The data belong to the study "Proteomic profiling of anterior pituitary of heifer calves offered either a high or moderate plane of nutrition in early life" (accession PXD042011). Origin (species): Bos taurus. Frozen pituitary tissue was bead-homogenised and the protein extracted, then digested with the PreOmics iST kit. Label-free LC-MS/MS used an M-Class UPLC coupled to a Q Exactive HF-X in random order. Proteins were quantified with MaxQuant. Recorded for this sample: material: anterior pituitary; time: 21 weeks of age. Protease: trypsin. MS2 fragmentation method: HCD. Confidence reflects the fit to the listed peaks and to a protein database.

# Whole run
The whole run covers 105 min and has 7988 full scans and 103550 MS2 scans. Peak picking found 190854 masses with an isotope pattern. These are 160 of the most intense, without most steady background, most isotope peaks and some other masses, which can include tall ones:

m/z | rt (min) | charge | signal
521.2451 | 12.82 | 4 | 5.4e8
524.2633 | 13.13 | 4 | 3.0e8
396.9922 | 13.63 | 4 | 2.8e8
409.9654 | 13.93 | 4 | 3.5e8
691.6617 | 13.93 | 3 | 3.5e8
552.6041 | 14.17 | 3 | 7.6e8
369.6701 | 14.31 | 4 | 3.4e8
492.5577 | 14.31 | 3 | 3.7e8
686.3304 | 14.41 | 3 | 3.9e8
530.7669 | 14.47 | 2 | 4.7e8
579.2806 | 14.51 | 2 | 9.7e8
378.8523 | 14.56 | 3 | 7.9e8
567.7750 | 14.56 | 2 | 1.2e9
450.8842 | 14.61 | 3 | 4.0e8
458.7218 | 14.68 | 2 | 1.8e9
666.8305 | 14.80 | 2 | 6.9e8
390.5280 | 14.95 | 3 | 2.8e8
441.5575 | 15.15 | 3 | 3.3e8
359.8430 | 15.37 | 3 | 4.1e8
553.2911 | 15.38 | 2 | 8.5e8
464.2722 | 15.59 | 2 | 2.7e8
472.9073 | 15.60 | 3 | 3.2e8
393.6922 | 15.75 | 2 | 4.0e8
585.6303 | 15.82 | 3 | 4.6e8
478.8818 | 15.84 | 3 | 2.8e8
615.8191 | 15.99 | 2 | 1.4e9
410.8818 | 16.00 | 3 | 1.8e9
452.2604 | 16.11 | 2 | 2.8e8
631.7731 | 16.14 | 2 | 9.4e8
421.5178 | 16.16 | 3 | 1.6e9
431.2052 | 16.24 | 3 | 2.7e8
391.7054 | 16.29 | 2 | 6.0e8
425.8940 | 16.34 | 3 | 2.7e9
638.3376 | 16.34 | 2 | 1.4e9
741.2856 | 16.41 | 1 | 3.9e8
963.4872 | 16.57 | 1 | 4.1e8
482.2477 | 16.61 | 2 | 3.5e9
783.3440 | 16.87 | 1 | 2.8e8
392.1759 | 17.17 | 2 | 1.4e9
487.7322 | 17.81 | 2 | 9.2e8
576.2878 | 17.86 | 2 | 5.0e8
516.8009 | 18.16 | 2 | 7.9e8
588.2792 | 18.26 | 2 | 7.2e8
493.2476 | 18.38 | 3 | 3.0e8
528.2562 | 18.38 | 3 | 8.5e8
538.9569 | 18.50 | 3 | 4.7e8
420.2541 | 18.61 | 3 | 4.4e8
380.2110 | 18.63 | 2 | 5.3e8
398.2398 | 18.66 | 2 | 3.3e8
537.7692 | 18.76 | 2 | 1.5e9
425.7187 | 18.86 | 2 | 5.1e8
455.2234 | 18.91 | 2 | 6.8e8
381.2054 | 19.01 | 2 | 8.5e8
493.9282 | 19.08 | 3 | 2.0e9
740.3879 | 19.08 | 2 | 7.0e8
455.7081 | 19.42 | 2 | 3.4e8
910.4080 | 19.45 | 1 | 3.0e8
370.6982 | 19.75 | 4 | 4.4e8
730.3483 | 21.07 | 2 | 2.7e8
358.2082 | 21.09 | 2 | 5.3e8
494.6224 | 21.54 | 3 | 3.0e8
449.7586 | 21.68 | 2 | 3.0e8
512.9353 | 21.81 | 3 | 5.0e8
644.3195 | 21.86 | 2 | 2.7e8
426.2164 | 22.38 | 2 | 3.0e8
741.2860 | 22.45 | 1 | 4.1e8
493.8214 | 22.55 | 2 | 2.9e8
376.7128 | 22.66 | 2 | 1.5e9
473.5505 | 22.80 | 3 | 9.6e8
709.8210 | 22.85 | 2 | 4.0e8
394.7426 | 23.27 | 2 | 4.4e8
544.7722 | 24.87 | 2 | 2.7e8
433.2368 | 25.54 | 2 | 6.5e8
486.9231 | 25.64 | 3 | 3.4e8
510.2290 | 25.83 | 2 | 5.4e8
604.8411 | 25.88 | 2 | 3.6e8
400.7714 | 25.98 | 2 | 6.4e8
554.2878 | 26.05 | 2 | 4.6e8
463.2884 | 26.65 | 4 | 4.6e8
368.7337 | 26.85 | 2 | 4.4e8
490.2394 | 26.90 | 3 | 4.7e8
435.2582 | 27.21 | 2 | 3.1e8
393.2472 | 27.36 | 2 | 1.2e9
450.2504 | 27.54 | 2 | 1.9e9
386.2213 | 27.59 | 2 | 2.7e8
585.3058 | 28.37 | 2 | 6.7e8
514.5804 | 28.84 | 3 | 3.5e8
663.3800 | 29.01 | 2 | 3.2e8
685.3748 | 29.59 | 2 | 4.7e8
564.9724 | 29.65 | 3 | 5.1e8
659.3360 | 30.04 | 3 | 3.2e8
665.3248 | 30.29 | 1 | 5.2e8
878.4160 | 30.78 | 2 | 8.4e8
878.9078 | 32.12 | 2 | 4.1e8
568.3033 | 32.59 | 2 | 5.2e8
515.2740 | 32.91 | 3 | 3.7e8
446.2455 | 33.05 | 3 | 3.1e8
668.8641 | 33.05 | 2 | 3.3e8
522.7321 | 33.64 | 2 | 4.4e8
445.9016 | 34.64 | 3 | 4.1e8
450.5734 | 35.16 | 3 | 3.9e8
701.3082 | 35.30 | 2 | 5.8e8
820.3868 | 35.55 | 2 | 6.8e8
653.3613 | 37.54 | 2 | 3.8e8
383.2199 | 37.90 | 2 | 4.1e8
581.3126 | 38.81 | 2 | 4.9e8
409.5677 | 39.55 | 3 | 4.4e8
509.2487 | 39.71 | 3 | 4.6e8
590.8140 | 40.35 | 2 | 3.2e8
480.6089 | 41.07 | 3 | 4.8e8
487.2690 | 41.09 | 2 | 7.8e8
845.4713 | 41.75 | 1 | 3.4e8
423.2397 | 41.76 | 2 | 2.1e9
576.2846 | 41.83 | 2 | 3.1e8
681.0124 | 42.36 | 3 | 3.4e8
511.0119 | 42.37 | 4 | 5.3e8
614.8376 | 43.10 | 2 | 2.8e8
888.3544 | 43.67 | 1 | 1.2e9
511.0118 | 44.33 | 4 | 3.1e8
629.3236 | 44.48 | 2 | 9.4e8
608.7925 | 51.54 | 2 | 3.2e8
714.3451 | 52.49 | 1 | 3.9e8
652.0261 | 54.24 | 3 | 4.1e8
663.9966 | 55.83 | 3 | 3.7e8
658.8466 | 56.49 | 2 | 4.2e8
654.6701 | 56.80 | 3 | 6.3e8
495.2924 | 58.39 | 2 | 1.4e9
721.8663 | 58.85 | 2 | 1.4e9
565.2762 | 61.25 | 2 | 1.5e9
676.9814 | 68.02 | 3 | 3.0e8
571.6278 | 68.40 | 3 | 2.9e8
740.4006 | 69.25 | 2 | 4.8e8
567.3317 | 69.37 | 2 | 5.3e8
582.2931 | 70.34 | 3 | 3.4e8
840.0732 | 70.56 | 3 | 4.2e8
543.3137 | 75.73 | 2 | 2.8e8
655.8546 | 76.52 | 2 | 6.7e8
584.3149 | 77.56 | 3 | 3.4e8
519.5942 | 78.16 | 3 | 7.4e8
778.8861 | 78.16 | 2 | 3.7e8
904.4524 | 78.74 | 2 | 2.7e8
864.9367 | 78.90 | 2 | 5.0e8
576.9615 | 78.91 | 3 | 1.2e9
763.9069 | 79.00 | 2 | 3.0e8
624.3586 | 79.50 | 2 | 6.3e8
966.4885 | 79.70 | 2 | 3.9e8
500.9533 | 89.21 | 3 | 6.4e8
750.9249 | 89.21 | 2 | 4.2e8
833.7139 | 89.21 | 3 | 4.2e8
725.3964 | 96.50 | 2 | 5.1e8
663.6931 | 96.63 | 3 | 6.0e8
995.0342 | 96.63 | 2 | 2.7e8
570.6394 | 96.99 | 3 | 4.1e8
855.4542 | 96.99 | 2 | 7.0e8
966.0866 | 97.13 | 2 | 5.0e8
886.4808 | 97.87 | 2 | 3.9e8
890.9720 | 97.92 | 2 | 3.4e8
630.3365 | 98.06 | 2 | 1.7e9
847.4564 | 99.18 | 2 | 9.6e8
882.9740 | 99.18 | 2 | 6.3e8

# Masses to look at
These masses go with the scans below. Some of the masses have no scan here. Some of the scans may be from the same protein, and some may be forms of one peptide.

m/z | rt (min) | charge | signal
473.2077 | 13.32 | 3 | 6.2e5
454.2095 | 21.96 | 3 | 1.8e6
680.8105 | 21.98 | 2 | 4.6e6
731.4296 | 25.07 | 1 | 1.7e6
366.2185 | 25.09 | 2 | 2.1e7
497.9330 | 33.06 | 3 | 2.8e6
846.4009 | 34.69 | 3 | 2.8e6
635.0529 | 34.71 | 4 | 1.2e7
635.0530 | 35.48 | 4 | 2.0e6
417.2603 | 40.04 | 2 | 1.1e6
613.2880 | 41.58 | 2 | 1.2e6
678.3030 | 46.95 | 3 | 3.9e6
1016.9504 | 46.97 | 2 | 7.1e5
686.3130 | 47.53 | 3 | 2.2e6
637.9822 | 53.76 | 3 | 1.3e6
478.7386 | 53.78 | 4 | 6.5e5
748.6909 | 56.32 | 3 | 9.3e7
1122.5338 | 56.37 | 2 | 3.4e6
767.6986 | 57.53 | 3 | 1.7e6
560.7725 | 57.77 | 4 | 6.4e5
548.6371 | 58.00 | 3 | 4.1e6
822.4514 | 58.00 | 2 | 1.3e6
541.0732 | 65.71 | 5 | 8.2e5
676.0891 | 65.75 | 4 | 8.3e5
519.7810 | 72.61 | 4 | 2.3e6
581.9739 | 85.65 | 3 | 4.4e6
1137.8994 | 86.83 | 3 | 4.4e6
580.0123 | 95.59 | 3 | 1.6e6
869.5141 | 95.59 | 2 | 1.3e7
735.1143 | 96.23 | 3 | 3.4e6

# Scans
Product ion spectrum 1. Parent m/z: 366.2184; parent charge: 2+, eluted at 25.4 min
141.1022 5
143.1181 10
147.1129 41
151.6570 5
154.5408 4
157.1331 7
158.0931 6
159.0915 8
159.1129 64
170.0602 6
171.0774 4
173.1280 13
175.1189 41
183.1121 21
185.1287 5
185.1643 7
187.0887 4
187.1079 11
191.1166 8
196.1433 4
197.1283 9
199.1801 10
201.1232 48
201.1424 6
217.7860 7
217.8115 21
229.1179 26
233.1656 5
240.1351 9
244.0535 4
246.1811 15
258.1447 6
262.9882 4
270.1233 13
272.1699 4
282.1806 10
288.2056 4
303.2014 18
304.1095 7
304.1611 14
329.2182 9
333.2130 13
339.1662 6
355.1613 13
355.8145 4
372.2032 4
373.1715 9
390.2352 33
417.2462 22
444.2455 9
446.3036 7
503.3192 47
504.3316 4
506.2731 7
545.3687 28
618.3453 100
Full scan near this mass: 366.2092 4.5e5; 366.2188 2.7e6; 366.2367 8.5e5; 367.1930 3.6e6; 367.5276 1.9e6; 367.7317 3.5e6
Putative IDs:
  IDISGVK - probable
From: Large ribosomal subunit protein eL6 (RPL6, Q58DQ3)
Peak identities:
* 147.1129 = y1
* 187.1079 = y4-NH3++
* 201.1232 = a2
* 229.1179 = b2
* 240.1351 = ISG-H2O internal
* 246.1811 = y2
* 258.1447 = ISG internal
* 303.2014 = y3
* 373.1715 = DISG internal
* 390.2352 = y4
* 503.3192 = y5
* 618.3453 = y6

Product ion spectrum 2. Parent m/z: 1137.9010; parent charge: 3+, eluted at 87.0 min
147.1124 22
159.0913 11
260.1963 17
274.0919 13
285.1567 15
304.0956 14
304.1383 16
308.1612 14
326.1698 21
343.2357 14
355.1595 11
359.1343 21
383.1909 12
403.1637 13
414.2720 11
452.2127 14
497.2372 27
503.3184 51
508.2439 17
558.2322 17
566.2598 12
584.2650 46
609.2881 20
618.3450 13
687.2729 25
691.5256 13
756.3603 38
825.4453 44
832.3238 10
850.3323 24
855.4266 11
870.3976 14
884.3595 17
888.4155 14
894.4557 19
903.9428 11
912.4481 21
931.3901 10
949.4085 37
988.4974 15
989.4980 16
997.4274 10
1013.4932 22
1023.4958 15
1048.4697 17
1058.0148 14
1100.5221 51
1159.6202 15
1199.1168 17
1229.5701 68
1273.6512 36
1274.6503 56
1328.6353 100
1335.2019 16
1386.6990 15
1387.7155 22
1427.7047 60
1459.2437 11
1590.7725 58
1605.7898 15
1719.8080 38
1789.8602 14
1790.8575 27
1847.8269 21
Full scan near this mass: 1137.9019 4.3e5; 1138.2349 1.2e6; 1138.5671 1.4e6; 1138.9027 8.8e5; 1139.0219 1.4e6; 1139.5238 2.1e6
Putative IDs:
  (pyro)-QTIGNSC(cam)GTIGLIHAVANNQDKLEFEDGSVLK - probable
From: Ubiquitin carboxyl-terminal hydrolase isozyme L1 (UCHL1, P23356)
Peak identities:
* 147.1124 = y1
* 260.1963 = y2
* 285.1567 = IGN internal
* 308.1612 = b3-H2O
* 326.1698 = b3
* 383.1909 = b4
* 497.2372 = b5
* 503.3184 = y5
* 566.2598 = b6-H2O
* 584.2650 = b6
* 618.3450 = y6
* 884.3595 = b9-H2O
* 894.4557 = y8
* 903.9428 = y16++
* 997.4274 = b10-H2O
* 1023.4958 = y9
* 1199.1168 = y22++
* 1605.7898 = b16
* 1789.8602 = y16-NH3
* 1790.8575 = b18

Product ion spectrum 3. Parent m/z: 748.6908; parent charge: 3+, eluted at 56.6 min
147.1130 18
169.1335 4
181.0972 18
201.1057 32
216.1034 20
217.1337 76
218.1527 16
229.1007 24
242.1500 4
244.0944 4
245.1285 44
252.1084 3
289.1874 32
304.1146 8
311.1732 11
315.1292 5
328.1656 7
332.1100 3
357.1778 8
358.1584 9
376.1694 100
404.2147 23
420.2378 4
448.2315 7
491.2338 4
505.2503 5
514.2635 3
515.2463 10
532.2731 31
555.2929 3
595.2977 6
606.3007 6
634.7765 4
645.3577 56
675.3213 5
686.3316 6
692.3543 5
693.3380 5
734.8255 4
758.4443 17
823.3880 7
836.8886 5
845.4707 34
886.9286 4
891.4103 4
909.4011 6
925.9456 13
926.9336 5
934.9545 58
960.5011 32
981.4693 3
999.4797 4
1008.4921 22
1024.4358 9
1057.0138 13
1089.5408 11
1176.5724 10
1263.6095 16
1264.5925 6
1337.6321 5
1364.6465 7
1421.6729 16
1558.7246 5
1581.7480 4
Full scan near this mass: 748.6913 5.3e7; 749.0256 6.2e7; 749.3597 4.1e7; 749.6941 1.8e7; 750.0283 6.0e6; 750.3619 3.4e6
Putative IDs:
  MPFPVNHGTSSEDSLLQDAAK - confident
From: Ubiquitin carboxyl-terminal hydrolase isozyme L1 (UCHL1, P23356)
Peak identities:
* 147.1130 = y1
* 201.1057 = a2
* 217.1337 = PF-CO internal
* 218.1527 = y2
* 229.1007 = b2
* 242.1500 = LQ internal
* 244.0944 = QD internal
* 245.1285 = PF internal
* 252.1084 = NH internal
* 289.1874 = y3
* 304.1146 = SSE internal
* 311.1732 = PVN internal
* 315.1292 = QDA internal
* 332.1100 = SED internal
* 357.1778 = LQD internal
* 358.1584 = b3-H2O
* 376.1694 = b3
* 404.2147 = y4
* 448.2315 = PVNH internal
* 491.2338 = b9++
* 505.2503 = PVNHG internal
* 514.2635 = y5-H2O
* 515.2463 = y5-NH3
* 532.2731 = y5
* 555.2929 = PFPVN internal
* 606.3007 = PVNHGT internal
* 645.3577 = y6
* 686.3316 = b6
* 692.3543 = PFPVNH internal
* 758.4443 = y7
* 823.3880 = b7
* 836.8886 = y16++
* 845.4707 = y8
* 925.9456 = y18-H2O++
* 934.9545 = y18++
* 960.5011 = y9
* 981.4693 = b9
* 999.4797 = y19-H2O++
* 1008.4921 = y19++
* 1057.0138 = y20++
* 1089.5408 = y10
* 1176.5724 = y11
* 1263.6095 = y12
* 1364.6465 = y13
* 1421.6729 = y14
* 1558.7246 = y15

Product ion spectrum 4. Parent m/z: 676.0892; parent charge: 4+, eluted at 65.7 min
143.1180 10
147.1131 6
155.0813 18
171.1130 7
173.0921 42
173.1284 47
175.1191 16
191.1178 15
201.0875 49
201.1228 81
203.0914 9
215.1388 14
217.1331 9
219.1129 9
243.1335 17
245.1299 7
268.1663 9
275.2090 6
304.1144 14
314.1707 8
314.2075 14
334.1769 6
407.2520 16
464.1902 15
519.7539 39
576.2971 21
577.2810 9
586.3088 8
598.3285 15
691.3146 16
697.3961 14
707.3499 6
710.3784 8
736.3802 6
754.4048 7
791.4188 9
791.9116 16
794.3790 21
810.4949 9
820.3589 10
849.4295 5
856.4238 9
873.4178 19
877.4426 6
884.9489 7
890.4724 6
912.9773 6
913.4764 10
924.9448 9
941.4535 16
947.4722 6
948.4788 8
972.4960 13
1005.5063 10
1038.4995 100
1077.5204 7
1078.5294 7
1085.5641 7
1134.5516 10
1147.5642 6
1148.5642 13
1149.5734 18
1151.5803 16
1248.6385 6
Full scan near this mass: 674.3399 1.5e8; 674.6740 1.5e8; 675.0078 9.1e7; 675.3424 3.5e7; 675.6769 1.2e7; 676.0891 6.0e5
Putative IDs:
  RHIPYSVSETRLEEALENLC(cam)ER - probable
From: Protein canopy homolog 4 (CNPY4, Q3SWX1)
Peak identities:
* 175.1191 = y1
* 314.1707 = b8+++
* 407.2520 = b3
* 464.1902 = y3
* 577.2810 = y4
* 691.3146 = y5
* 736.3802 = b6-H2O
* 754.4048 = b6
* 820.3589 = y6
* 849.4295 = b14++
* 884.9489 = b15++
* 924.9448 = y15++
Looks chimeric with: TVLPFSQEFQR/2 at m/z 676.35, with b2 201.1228, b3 314.2075, y5 707.3499, y6 794.3790, y8 1038.4995, y9 1151.5803

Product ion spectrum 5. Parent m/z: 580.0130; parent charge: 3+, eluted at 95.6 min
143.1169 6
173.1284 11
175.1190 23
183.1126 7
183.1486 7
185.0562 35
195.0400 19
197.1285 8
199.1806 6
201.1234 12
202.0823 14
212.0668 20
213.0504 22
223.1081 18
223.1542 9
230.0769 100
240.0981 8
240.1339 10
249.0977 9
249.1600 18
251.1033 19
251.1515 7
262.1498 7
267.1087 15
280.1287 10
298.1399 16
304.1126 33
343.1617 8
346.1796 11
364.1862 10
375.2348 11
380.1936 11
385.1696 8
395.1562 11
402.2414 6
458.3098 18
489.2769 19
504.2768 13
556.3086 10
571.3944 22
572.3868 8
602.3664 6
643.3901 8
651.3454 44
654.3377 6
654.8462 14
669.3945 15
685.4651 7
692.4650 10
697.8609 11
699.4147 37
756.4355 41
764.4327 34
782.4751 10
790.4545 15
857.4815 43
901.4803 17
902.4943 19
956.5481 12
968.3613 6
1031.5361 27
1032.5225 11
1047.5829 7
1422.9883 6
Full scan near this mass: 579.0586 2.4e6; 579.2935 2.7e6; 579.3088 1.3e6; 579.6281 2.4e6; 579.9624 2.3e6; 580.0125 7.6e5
Putative IDs:
  QLGSGLLLVTGPLSLNR - confident
From: Large ribosomal subunit protein eL6 (RPL6, Q58DQ3)
Peak identities:
* 175.1190 = y1
* 202.0823 = GSG internal
* 402.2414 = y3
* 489.2769 = y4
* 556.3086 = b6
* 602.3664 = y5
* 669.3945 = b7
* 699.4147 = y6
* 756.4355 = y7
* 782.4751 = b8
* 857.4815 = y8
* 956.5481 = y9
Looks chimeric with: DNLSYIEHIFEISR/3 at m/z 579.29, with b2 230.0769, y2 262.1498, b3 343.1617, y3 375.2348, y4 504.2768, y5 651.3454, y6 764.4327

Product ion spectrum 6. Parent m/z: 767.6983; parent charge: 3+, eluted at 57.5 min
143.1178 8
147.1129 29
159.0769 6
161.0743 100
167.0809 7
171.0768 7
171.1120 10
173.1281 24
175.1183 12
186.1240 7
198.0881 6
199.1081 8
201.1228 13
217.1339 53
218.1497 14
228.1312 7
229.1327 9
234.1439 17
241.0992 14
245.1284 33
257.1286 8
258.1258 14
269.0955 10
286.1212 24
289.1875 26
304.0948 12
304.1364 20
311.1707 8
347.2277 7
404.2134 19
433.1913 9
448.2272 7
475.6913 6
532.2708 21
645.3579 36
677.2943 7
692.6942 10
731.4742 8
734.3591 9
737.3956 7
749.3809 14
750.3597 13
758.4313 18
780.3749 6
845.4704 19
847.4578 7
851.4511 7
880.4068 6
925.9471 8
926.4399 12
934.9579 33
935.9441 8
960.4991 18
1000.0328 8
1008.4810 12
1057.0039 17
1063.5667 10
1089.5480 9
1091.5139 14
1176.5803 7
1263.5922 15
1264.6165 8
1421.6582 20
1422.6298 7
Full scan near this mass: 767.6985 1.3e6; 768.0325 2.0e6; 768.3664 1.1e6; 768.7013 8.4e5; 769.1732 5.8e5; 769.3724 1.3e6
Relative to scan 3, the neutral mass is about 57.02 Da heavier. Shared peaks include that scan's y9, y10, y11, y12, y14, y18++, y19++ and y20++. Moved by the same mass: scan 3's b2 to 286.1212, b3 to 433.1913, b7 to 880.4068.
Putative IDs:
  (cam)-MPFPVNHGTSSEDSLLQDAAK - likely
  M(cam)PFPVNHGTSSEDSLLQDAAK - unlikely
Positional isomers that this scan does not fully resolve.
From: Ubiquitin carboxyl-terminal hydrolase isozyme L1 (UCHL1, P23356)
Peak identities (top candidate):
* 147.1129 = y1
* 159.0769 = GT internal
* 161.0743 = a1
* 201.1228 = y2-NH3
* 217.1339 = PF-CO internal
* 218.1497 = y2
* 245.1284 = PF internal
* 258.1258 = a2
* 286.1212 = b2
* 289.1875 = y3
* 311.1707 = PVN internal
* 404.2134 = y4
* 433.1913 = b3
* 448.2272 = PVNH internal
* 532.2708 = y5
* 645.3579 = y6
* 758.4313 = y7
* 845.4704 = y8
* 880.4068 = b7
* 925.9471 = y18-H2O++
* 926.4399 = y18-NH3++
* 934.9579 = y18++
* 960.4991 = y9
* 1008.4810 = y19++
* 1057.0039 = y20++
* 1089.5480 = y10
* 1176.5803 = y11
* 1263.5922 = y12
* 1421.6582 = y14

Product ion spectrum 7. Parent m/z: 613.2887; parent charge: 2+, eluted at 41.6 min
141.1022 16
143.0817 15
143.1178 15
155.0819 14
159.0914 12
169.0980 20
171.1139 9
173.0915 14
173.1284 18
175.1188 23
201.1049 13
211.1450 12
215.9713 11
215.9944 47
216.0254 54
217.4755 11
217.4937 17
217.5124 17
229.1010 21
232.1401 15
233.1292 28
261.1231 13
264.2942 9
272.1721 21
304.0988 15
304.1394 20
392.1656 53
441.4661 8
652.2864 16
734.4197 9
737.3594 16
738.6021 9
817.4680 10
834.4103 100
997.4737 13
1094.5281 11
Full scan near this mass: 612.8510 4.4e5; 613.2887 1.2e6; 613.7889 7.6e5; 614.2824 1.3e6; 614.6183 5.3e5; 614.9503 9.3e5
Putative IDs:
  MPYPGFTAEGR - confident
From: BRISC complex subunit Abraxas 2 (ABRAXAS2, A6QLR3)
Peak identities:
* 175.1188 = y1
* 201.1049 = a2
* 229.1010 = b2
* 232.1401 = y2
* 392.1656 = b3
* 737.3594 = y7
* 834.4103 = y8
* 997.4737 = y9
* 1094.5281 = y10

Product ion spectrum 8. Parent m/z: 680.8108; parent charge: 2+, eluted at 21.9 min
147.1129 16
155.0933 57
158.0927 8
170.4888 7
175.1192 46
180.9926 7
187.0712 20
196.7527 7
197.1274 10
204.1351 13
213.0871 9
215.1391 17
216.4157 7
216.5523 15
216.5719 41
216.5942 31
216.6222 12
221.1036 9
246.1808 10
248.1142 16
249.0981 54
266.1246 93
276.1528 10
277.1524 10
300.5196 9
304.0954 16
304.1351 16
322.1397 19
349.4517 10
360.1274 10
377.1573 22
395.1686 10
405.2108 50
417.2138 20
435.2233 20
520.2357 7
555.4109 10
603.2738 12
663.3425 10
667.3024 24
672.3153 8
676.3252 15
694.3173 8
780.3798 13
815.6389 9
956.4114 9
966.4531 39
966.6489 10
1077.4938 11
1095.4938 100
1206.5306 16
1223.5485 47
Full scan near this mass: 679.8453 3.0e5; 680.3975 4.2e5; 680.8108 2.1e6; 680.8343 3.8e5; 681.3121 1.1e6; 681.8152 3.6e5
Putative IDs:
  HQEGEIFDTER - confident
From: Large ribosomal subunit protein eL6 (RPL6, Q58DQ3)
Peak identities:
* 158.0927 = y1-NH3
* 175.1192 = y1
* 187.0712 = EG internal
* 248.1142 = b2-H2O
* 249.0981 = b2-NH3
* 266.1246 = b2
* 377.1573 = b3-H2O
* 395.1686 = b3
* 405.2108 = y3
* 520.2357 = y4
* 603.2738 = y10-H2O++
* 667.3024 = y5
* 694.3173 = b6
* 780.3798 = y6
* 956.4114 = b8
* 966.4531 = y8
* 1077.4938 = y9-H2O
* 1095.4938 = y9
* 1206.5306 = y10-NH3
* 1223.5485 = y10

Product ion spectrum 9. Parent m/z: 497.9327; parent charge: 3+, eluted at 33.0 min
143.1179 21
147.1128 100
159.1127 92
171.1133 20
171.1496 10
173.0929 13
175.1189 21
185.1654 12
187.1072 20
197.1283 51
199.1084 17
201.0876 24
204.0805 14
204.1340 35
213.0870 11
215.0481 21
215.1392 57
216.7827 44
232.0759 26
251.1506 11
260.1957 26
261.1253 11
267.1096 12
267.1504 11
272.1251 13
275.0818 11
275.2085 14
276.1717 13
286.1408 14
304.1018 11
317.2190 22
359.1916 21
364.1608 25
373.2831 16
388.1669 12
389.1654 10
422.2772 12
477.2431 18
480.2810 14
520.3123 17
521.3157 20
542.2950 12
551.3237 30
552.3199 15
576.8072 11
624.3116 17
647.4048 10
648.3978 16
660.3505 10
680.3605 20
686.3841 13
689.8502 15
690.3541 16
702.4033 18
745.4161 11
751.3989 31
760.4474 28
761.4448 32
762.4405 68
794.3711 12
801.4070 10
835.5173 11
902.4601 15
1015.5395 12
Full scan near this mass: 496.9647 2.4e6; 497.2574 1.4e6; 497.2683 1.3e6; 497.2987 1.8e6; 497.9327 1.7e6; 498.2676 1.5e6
Putative IDs:
  IPEHLTDTYFKK - confident
From: Large ribosomal subunit protein eL6 (RPL6, Q58DQ3)
Peak identities:
* 147.1128 = y1
* 275.2085 = y2
* 422.2772 = y3
* 477.2431 = b4
* 576.8072 = y9++
* 686.3841 = y5
* 689.8502 = y11++
* 690.3541 = y11++ 13C
* 801.4070 = y6
* 902.4601 = y7
* 1015.5395 = y8

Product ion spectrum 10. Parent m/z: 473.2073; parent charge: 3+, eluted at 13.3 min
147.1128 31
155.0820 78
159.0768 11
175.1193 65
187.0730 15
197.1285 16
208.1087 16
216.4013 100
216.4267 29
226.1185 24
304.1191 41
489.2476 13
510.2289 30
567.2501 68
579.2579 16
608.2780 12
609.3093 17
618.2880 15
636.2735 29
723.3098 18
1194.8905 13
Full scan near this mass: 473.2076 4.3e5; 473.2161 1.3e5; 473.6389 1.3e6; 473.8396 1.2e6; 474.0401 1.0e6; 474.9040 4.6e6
Putative IDs:
  SRDYGGSQGGYDR - confident
From: RNA binding motif protein 3 (RBM3, F6RBQ9)
Peak identities:
* 175.1193 = y1
* 510.2289 = y4
* 567.2501 = y5
* 579.2579 = b5
* 608.2780 = a6
* 636.2735 = b6
* 723.3098 = b7

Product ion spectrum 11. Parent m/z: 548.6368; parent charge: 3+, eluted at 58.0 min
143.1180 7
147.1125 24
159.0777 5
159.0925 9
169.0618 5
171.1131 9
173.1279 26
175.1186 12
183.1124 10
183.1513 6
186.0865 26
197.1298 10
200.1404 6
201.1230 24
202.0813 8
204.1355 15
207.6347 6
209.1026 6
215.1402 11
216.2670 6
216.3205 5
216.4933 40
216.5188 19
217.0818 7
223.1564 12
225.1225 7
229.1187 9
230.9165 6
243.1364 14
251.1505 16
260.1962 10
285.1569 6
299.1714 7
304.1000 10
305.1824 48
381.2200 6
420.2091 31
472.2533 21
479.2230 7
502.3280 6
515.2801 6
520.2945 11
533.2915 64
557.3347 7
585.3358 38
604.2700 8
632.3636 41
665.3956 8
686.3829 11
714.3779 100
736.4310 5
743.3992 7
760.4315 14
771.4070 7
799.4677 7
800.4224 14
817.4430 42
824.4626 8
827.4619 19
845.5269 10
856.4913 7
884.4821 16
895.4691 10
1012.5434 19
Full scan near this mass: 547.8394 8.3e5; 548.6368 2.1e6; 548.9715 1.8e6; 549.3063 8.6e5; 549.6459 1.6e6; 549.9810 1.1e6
Putative IDs:
  SREVLELGQVLDTGK - confident
From: Protein canopy homolog 4 (CNPY4, Q3SWX1)
Peak identities:
* 143.1180 = LG-CO internal
* 147.1125 = y1
* 159.0777 = TG internal
* 171.1131 = LG internal
* 186.0865 = GQ internal
* 201.1230 = EV-CO internal
* 204.1355 = y2
* 215.1402 = LE-CO internal
* 217.0818 = DT internal
* 225.1225 = LE-H2O internal
* 229.1187 = EV internal
* 243.1364 = LE internal
* 285.1569 = GQV internal
* 299.1714 = LGQ internal
* 305.1824 = y3
* 420.2091 = y4
* 472.2533 = b4
* 515.2801 = y5-H2O
* 533.2915 = y5
* 585.3358 = b5
* 632.3636 = y6
* 686.3829 = a6
* 714.3779 = b6
* 743.3992 = y7-NH3
* 799.4677 = a7
* 800.4224 = y8-NH3
* 817.4430 = y8
* 827.4619 = b7
* 856.4913 = a8
* 884.4821 = b8
* 1012.5434 = b9

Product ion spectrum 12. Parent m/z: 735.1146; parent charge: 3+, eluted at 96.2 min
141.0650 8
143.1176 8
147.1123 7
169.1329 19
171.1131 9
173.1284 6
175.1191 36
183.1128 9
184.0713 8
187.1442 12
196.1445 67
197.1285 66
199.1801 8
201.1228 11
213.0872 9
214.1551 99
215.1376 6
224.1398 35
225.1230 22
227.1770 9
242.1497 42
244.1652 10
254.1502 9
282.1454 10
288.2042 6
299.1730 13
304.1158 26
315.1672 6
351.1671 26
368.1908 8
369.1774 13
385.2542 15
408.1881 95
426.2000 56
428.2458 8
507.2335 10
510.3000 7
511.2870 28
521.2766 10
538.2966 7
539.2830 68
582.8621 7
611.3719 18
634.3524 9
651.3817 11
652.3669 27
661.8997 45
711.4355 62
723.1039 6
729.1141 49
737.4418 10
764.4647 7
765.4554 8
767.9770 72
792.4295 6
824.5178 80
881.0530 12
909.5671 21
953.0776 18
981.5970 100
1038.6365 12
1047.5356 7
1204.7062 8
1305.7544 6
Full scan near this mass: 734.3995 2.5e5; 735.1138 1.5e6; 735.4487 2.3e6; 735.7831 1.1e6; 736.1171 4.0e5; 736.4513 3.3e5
Putative IDs:
  QLGSGLLLVTGPLSLNRVPLR - confident
From: Large ribosomal subunit protein eL6 (RPL6, Q58DQ3)
Peak identities:
* 143.1176 = LG-CO internal
* 169.1329 = VP-CO internal
* 171.1131 = LG internal
* 173.1284 = VT-CO internal
* 175.1191 = y1
* 183.1128 = VT-H2O internal
* 197.1285 = VP internal
* 199.1801 = LL-CO internal
* 201.1228 = VT internal
* 214.1551 = a2
* 224.1398 = b2-H2O
* 225.1230 = b2-NH3
* 227.1770 = LL internal
* 242.1497 = b2
* 282.1454 = b3-NH3
* 288.2042 = y2
* 299.1730 = b3
* 315.1672 = SLN internal
* 368.1908 = b4-H2O
* 369.1774 = b4-NH3
* 385.2542 = y3
* 426.2000 = b5-NH3
* 538.2966 = b6-H2O
* 539.2830 = b6-NH3
* 582.8621 = y10++
* 611.3719 = y11++
* 651.3817 = b7-H2O
* 652.3669 = b7-NH3
* 661.8997 = y12++
* 711.4355 = y13++
* 729.1141 = precursor-H2O+++
* 737.4418 = y6-NH3
* 764.4647 = b8-H2O
* 765.4554 = b8-NH3
* 767.9770 = y14++
* 824.5178 = y15++
* 881.0530 = y16++
* 909.5671 = y17++
* 953.0776 = y18++
* 981.5970 = y19++
* 1204.7062 = y11-NH3
* 1305.7544 = y12-NH3

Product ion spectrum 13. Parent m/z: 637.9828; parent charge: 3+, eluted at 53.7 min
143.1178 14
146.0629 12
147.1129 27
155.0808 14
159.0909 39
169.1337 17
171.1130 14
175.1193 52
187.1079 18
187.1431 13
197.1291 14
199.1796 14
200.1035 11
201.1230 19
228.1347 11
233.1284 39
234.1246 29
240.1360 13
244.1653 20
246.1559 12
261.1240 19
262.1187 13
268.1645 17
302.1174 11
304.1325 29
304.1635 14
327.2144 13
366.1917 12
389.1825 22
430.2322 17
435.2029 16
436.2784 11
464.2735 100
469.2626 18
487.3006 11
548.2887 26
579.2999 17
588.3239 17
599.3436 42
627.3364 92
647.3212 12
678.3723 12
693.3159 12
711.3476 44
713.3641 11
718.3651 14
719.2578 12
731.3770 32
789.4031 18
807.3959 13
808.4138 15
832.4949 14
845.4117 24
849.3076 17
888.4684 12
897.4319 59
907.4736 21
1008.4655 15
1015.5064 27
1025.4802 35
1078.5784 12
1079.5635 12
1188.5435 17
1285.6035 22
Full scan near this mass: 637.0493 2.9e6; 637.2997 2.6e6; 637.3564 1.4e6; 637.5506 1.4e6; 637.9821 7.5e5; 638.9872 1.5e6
Putative IDs:
  RVAHYPYQWYLMER - confident
From: NADH dehydrogenase [ubiquinone] 1 alpha subcomplex subunit 1 (NDUFA1, Q02377)
Peak identities:
* 143.1178 = VA-CO internal
* 159.0909 = imm(W)
* 171.1130 = VA internal
* 175.1193 = y1
* 233.1284 = YP-CO internal
* 261.1240 = YP internal
* 304.1635 = y2
* 327.2144 = b3
* 389.1825 = PYQ internal
* 435.2029 = y3
* 436.2784 = a4
* 464.2735 = b4
* 548.2887 = y4
* 599.3436 = a5
* 627.3364 = b5
* 711.3476 = y5
* 897.4319 = y6
* 1008.4655 = y7-NH3
* 1015.5064 = b8
* 1025.4802 = y7
* 1188.5435 = y8
* 1285.6035 = y9

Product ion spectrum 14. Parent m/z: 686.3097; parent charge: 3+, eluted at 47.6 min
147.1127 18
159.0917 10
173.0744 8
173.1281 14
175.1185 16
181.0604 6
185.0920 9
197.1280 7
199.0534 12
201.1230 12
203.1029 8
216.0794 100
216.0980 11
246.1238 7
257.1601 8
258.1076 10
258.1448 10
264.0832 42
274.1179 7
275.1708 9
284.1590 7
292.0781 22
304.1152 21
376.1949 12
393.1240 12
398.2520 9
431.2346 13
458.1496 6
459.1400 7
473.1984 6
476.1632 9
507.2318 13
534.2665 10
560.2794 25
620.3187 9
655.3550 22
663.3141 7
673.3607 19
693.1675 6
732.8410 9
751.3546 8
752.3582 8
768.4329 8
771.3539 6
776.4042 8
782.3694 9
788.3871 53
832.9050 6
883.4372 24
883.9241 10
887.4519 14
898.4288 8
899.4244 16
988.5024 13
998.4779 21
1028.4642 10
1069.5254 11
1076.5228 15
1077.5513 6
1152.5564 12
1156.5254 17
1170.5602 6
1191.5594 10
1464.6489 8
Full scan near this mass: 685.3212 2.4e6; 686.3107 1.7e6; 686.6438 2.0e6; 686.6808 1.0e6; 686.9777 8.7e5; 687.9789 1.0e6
Putative IDs:
  C(cam)MTTVSWDGDKLEC(cam)VQK - confident
From: Retinol-binding protein 1 (RBP1, P02694)
Peak identities:
* 147.1127 = y1
* 159.0917 = imm(W)
* 257.1601 = y2-H2O
* 258.1448 = y2-NH3
* 264.0832 = a2
* 275.1708 = y2
* 292.0781 = b2
* 393.1240 = b3
* 476.1632 = b4-H2O
* 534.2665 = y4
* 663.3141 = y5
* 732.8410 = y12++
* 776.4042 = y6
* 782.3694 = y13++
* 832.9050 = y14++
* 883.4372 = y15++
* 887.4519 = y7-NH3
* 1076.5228 = y9
* 1191.5594 = y10
Looks chimeric with: RLQQELDDATVDLEQQR/3 at m/z 686.35, with y1 175.1185, b3 398.2520, y3 431.2346, y4 560.2794, b5 655.3550, y5 673.3607, b6 768.4329, y6 788.3871, y8 988.5024, b9 1069.5254

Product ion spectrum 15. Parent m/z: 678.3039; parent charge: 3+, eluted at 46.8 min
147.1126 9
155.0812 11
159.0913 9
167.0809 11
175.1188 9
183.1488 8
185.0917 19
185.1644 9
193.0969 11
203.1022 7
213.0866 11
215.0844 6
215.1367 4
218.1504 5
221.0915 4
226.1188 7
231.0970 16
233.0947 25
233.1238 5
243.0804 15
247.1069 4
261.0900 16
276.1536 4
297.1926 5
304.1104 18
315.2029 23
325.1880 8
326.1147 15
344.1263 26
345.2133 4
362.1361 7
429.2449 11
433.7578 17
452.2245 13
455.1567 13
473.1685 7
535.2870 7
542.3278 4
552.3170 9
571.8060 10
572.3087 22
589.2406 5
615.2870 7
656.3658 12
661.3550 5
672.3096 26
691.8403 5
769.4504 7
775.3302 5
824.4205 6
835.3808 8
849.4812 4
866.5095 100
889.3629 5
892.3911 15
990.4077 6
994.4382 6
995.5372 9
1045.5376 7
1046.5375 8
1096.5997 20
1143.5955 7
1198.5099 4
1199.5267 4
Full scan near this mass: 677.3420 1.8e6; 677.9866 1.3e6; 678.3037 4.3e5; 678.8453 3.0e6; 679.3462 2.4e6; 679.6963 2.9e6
Putative IDs:
  YDNRPGAYGFGYGYGYGR - probable
From: RNA binding motif protein 3 (RBM3, F6RBQ9)
Peak identities:
* 175.1188 = y1
* 261.0900 = b2-H2O
* 452.2245 = y4
* 615.2870 = y5
* 672.3096 = y6
* 835.3808 = y7
* 892.3911 = y8
* 994.4382 = b9
Looks chimeric with: EMTEPLNLNPAK/2 at m/z 678.85, with y1 147.1126, y2 218.1504, y3 315.2029, b3 362.1361, y4 429.2449, y5 542.3278, y7 769.4504, y8 866.5095, y10 1096.5997

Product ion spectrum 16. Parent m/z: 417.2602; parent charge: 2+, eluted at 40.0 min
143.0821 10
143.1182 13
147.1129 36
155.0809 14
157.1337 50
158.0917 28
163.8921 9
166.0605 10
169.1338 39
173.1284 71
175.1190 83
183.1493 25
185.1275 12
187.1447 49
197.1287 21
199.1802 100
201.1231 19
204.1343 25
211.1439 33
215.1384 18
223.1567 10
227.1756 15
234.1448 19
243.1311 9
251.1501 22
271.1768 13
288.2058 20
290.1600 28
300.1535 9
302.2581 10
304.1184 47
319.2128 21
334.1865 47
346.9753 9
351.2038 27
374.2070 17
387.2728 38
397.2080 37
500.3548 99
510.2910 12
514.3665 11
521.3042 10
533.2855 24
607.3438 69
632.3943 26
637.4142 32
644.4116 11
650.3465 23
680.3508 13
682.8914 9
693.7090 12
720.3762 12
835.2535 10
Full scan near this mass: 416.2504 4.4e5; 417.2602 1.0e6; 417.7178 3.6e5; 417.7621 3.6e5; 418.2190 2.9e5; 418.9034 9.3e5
Putative IDs:
  LIPLYSK - likely
  LLPLYSK - unlikely
  ILPLYSK - unlikely
Mass alone cannot separate the I and L versions.
From: Ubiquitin carboxyl-terminal hydrolase 10 (USP10, A5PJS6)
Peak identities (top candidate):
* 147.1129 = y1
* 199.1802 = a2
* 227.1756 = b2
* 234.1448 = y2
* 374.2070 = PLY internal
* 397.2080 = y3
* 510.2910 = y4
* 607.3438 = y5

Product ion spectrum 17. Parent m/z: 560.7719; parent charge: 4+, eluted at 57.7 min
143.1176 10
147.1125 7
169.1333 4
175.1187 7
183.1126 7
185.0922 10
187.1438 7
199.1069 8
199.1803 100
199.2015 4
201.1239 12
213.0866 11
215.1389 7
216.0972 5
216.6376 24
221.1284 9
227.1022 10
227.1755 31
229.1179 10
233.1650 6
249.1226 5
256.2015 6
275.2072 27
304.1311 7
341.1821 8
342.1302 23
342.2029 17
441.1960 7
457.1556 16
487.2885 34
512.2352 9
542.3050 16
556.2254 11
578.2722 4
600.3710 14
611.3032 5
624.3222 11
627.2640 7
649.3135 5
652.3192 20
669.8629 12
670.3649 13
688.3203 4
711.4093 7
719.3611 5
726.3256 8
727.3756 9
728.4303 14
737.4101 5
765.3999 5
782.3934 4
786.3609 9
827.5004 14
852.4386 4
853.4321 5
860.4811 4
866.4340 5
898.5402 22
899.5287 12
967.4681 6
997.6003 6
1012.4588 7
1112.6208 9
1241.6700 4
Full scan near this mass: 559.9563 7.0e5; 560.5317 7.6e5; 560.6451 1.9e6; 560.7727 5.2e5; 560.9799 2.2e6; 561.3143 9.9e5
Putative IDs:
  SRGFGFITFTNPEHASNAMR - probable
From: RNA binding motif protein 3 (RBM3, F6RBQ9)
Peak identities:
* 175.1187 = y1
* 578.2722 = y5
* 624.3222 = a6
* 649.3135 = y6
* 652.3192 = b6
* 737.4101 = a7
* 765.3999 = b7
* 786.3609 = y7
* 1012.4588 = y9
Looks chimeric with: LLDPEDVAVQLPDKK/3 at m/z 560.65, with y1 147.1125, b2 227.1755, y2 275.2072, b3 342.2029, y4 487.2885, y5 600.3710, y6 728.4303, b7 782.3934, y7 827.5004, b8 853.4321, y8 898.5402, y9 997.6003, y11 1241.6700

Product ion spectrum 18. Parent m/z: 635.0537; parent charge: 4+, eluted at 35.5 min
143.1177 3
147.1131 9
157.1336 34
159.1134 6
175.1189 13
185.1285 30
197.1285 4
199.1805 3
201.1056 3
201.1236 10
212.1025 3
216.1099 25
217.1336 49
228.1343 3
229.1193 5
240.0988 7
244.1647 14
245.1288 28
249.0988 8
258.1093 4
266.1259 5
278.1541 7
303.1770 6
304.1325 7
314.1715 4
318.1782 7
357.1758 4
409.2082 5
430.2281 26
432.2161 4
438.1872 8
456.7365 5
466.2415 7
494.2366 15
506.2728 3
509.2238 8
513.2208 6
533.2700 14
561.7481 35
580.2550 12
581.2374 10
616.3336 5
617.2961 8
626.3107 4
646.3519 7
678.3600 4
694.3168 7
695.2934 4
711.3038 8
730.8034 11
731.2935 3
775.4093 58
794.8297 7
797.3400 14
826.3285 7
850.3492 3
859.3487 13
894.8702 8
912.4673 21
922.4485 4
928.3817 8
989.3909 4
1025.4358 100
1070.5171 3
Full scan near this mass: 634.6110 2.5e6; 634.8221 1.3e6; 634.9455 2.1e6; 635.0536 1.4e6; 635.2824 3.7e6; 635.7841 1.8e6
Relative to scan 8, this peptide measures about 1176.58 Da heavier. Recurring here: that scan's b2, b6 and y1.
Putative IDs:
  HQEGEIFDTEREKYEITEQR - probable
From: Large ribosomal subunit protein eL6 (RPL6, Q58DQ3)
Peak identities:
* 175.1189 = y1
* 249.0988 = b2-NH3
* 266.1259 = b2
* 303.1770 = y2
* 432.2161 = y3
* 533.2700 = y4
* 581.2374 = b5
* 646.3519 = y5
* 694.3168 = b6
* 775.4093 = y6
* 922.4485 = y14++
Looks chimeric with: DLQHPNEFIR/2 at m/z 634.82, with b2 229.1193, b3 357.1758, b4 494.2366, y5 678.3600, y7 912.4673

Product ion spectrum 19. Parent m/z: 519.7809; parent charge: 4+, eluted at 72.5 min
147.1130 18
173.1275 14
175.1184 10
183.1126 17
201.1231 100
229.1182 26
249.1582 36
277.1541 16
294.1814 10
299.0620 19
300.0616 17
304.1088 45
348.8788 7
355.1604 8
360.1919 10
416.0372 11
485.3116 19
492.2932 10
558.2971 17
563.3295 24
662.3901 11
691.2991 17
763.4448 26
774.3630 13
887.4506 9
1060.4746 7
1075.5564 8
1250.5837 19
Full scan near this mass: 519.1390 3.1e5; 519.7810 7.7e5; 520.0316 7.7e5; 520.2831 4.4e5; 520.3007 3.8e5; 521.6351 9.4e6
Putative IDs:
  IDISGVKIPEHLTDTYFK - probable
From: Large ribosomal subunit protein eL6 (RPL6, Q58DQ3)
Peak identities:
* 147.1130 = y1
* 201.1231 = a2
* 229.1182 = b2
* 277.1541 = y2-NH3
* 294.1814 = y2
* 558.2971 = y4
* 774.3630 = y6
* 887.4506 = y7

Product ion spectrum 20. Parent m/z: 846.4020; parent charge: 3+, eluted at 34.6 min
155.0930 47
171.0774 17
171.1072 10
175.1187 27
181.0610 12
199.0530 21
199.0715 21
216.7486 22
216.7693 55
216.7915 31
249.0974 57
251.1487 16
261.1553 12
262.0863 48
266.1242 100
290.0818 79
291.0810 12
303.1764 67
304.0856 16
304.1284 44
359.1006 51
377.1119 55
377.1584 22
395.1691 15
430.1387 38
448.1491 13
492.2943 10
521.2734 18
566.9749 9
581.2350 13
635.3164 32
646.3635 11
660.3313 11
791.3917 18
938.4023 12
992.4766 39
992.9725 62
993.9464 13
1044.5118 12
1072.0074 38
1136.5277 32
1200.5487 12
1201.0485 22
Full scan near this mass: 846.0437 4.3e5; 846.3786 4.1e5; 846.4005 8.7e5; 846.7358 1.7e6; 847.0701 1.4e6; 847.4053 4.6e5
The same neutral mass as scan 18, in a different charge state. The peaks in common include that scan's b2, b5, y1, y2 and y5.
Putative IDs:
  HQEGEIFDTEREKYEITEQR - probable
From: Large ribosomal subunit protein eL6 (RPL6, Q58DQ3)
Peak identities:
* 175.1187 = y1
* 249.0974 = b2-NH3
* 266.1242 = b2
* 303.1764 = y2
* 377.1584 = b3-H2O
* 395.1691 = b3
* 581.2350 = b5
* 646.3635 = y5
* 791.3917 = y12++
* 938.4023 = b8-H2O
* 993.9464 = b16-H2O++
* 1072.0074 = y17++
* 1136.5277 = y18++
* 1200.5487 = y19++
* 1201.0485 = y19++ 13C

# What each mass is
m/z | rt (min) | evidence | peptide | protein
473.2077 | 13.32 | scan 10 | SRDYGGSQGGYDR | RBM3
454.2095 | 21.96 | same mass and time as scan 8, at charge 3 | HQEGEIFDTER | RPL6
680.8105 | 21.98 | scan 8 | HQEGEIFDTER | RPL6
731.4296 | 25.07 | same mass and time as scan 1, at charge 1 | IDISGVK | RPL6
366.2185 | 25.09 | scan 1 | IDISGVK | RPL6
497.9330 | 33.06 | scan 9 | IPEHLTDTYFKK | RPL6
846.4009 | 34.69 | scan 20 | HQEGEIFDTEREKYEITEQR | RPL6
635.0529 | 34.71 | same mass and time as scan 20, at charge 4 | HQEGEIFDTEREKYEITEQR | RPL6
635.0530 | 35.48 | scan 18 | HQEGEIFDTEREKYEITEQR | RPL6
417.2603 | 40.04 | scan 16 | LIPLYSK (I or L uncertain) | USP10
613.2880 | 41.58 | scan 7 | MPYPGFTAEGR | ABRAXAS2
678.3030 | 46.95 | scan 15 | YDNRPGAYGFGYGYGYGR | RBM3
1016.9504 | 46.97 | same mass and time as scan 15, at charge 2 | YDNRPGAYGFGYGYGYGR | RBM3
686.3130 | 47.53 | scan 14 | C(cam)MTTVSWDGDKLEC(cam)VQK | RBP1
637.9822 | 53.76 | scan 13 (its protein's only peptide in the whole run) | RVAHYPYQWYLMER | NDUFA1 (rests on one peptide)
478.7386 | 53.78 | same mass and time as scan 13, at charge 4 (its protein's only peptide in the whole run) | RVAHYPYQWYLMER | NDUFA1 (rests on one peptide)
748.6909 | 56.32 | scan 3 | MPFPVNHGTSSEDSLLQDAAK | UCHL1
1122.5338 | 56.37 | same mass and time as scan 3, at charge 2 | MPFPVNHGTSSEDSLLQDAAK | UCHL1
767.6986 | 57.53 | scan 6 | (cam)-MPFPVNHGTSSEDSLLQDAAK (site uncertain) | UCHL1
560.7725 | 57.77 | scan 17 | SRGFGFITFTNPEHASNAMR | RBM3
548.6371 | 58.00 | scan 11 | SREVLELGQVLDTGK | CNPY4
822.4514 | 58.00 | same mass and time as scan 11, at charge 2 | SREVLELGQVLDTGK | CNPY4
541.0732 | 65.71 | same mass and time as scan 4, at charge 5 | RHIPYSVSETRLEEALENLC(cam)ER | CNPY4
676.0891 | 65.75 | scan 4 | RHIPYSVSETRLEEALENLC(cam)ER | CNPY4
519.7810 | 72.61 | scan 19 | IDISGVKIPEHLTDTYFK | RPL6
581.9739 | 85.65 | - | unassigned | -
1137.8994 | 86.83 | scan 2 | (pyro)-QTIGNSC(cam)GTIGLIHAVANNQDKLEFEDGSVLK | UCHL1
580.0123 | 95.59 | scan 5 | QLGSGLLLVTGPLSLNR | RPL6
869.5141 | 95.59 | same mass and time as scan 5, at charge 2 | QLGSGLLLVTGPLSLNR | RPL6
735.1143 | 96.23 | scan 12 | QLGSGLLLVTGPLSLNRVPLR | RPL6

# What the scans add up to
- Scans 1, 5, 8, 9, 12, 18, 19 and 20: 7 peptides of Large ribosomal subunit protein eL6 (RPL6, Q58DQ3). These scans cover residues 166-186, 200-218 and 226-245 of its 287 residues.
- Scans 2, 3 and 6: 2 peptides of Ubiquitin carboxyl-terminal hydrolase isozyme L1 (UCHL1, P23356). These scans cover residues 113-144 and 208-228 of its 252 residues.
- Scans 4 and 11: 2 peptides of Protein canopy homolog 4 (CNPY4, Q3SWX1). These scans cover residues 57-71 and 74-95 of its 239 residues.
- Scans 10, 15 and 17: 3 peptides of RNA binding motif protein 3 (RBM3, F6RBQ9). These scans cover residues 46-65 and 117-147 of its 159 residues.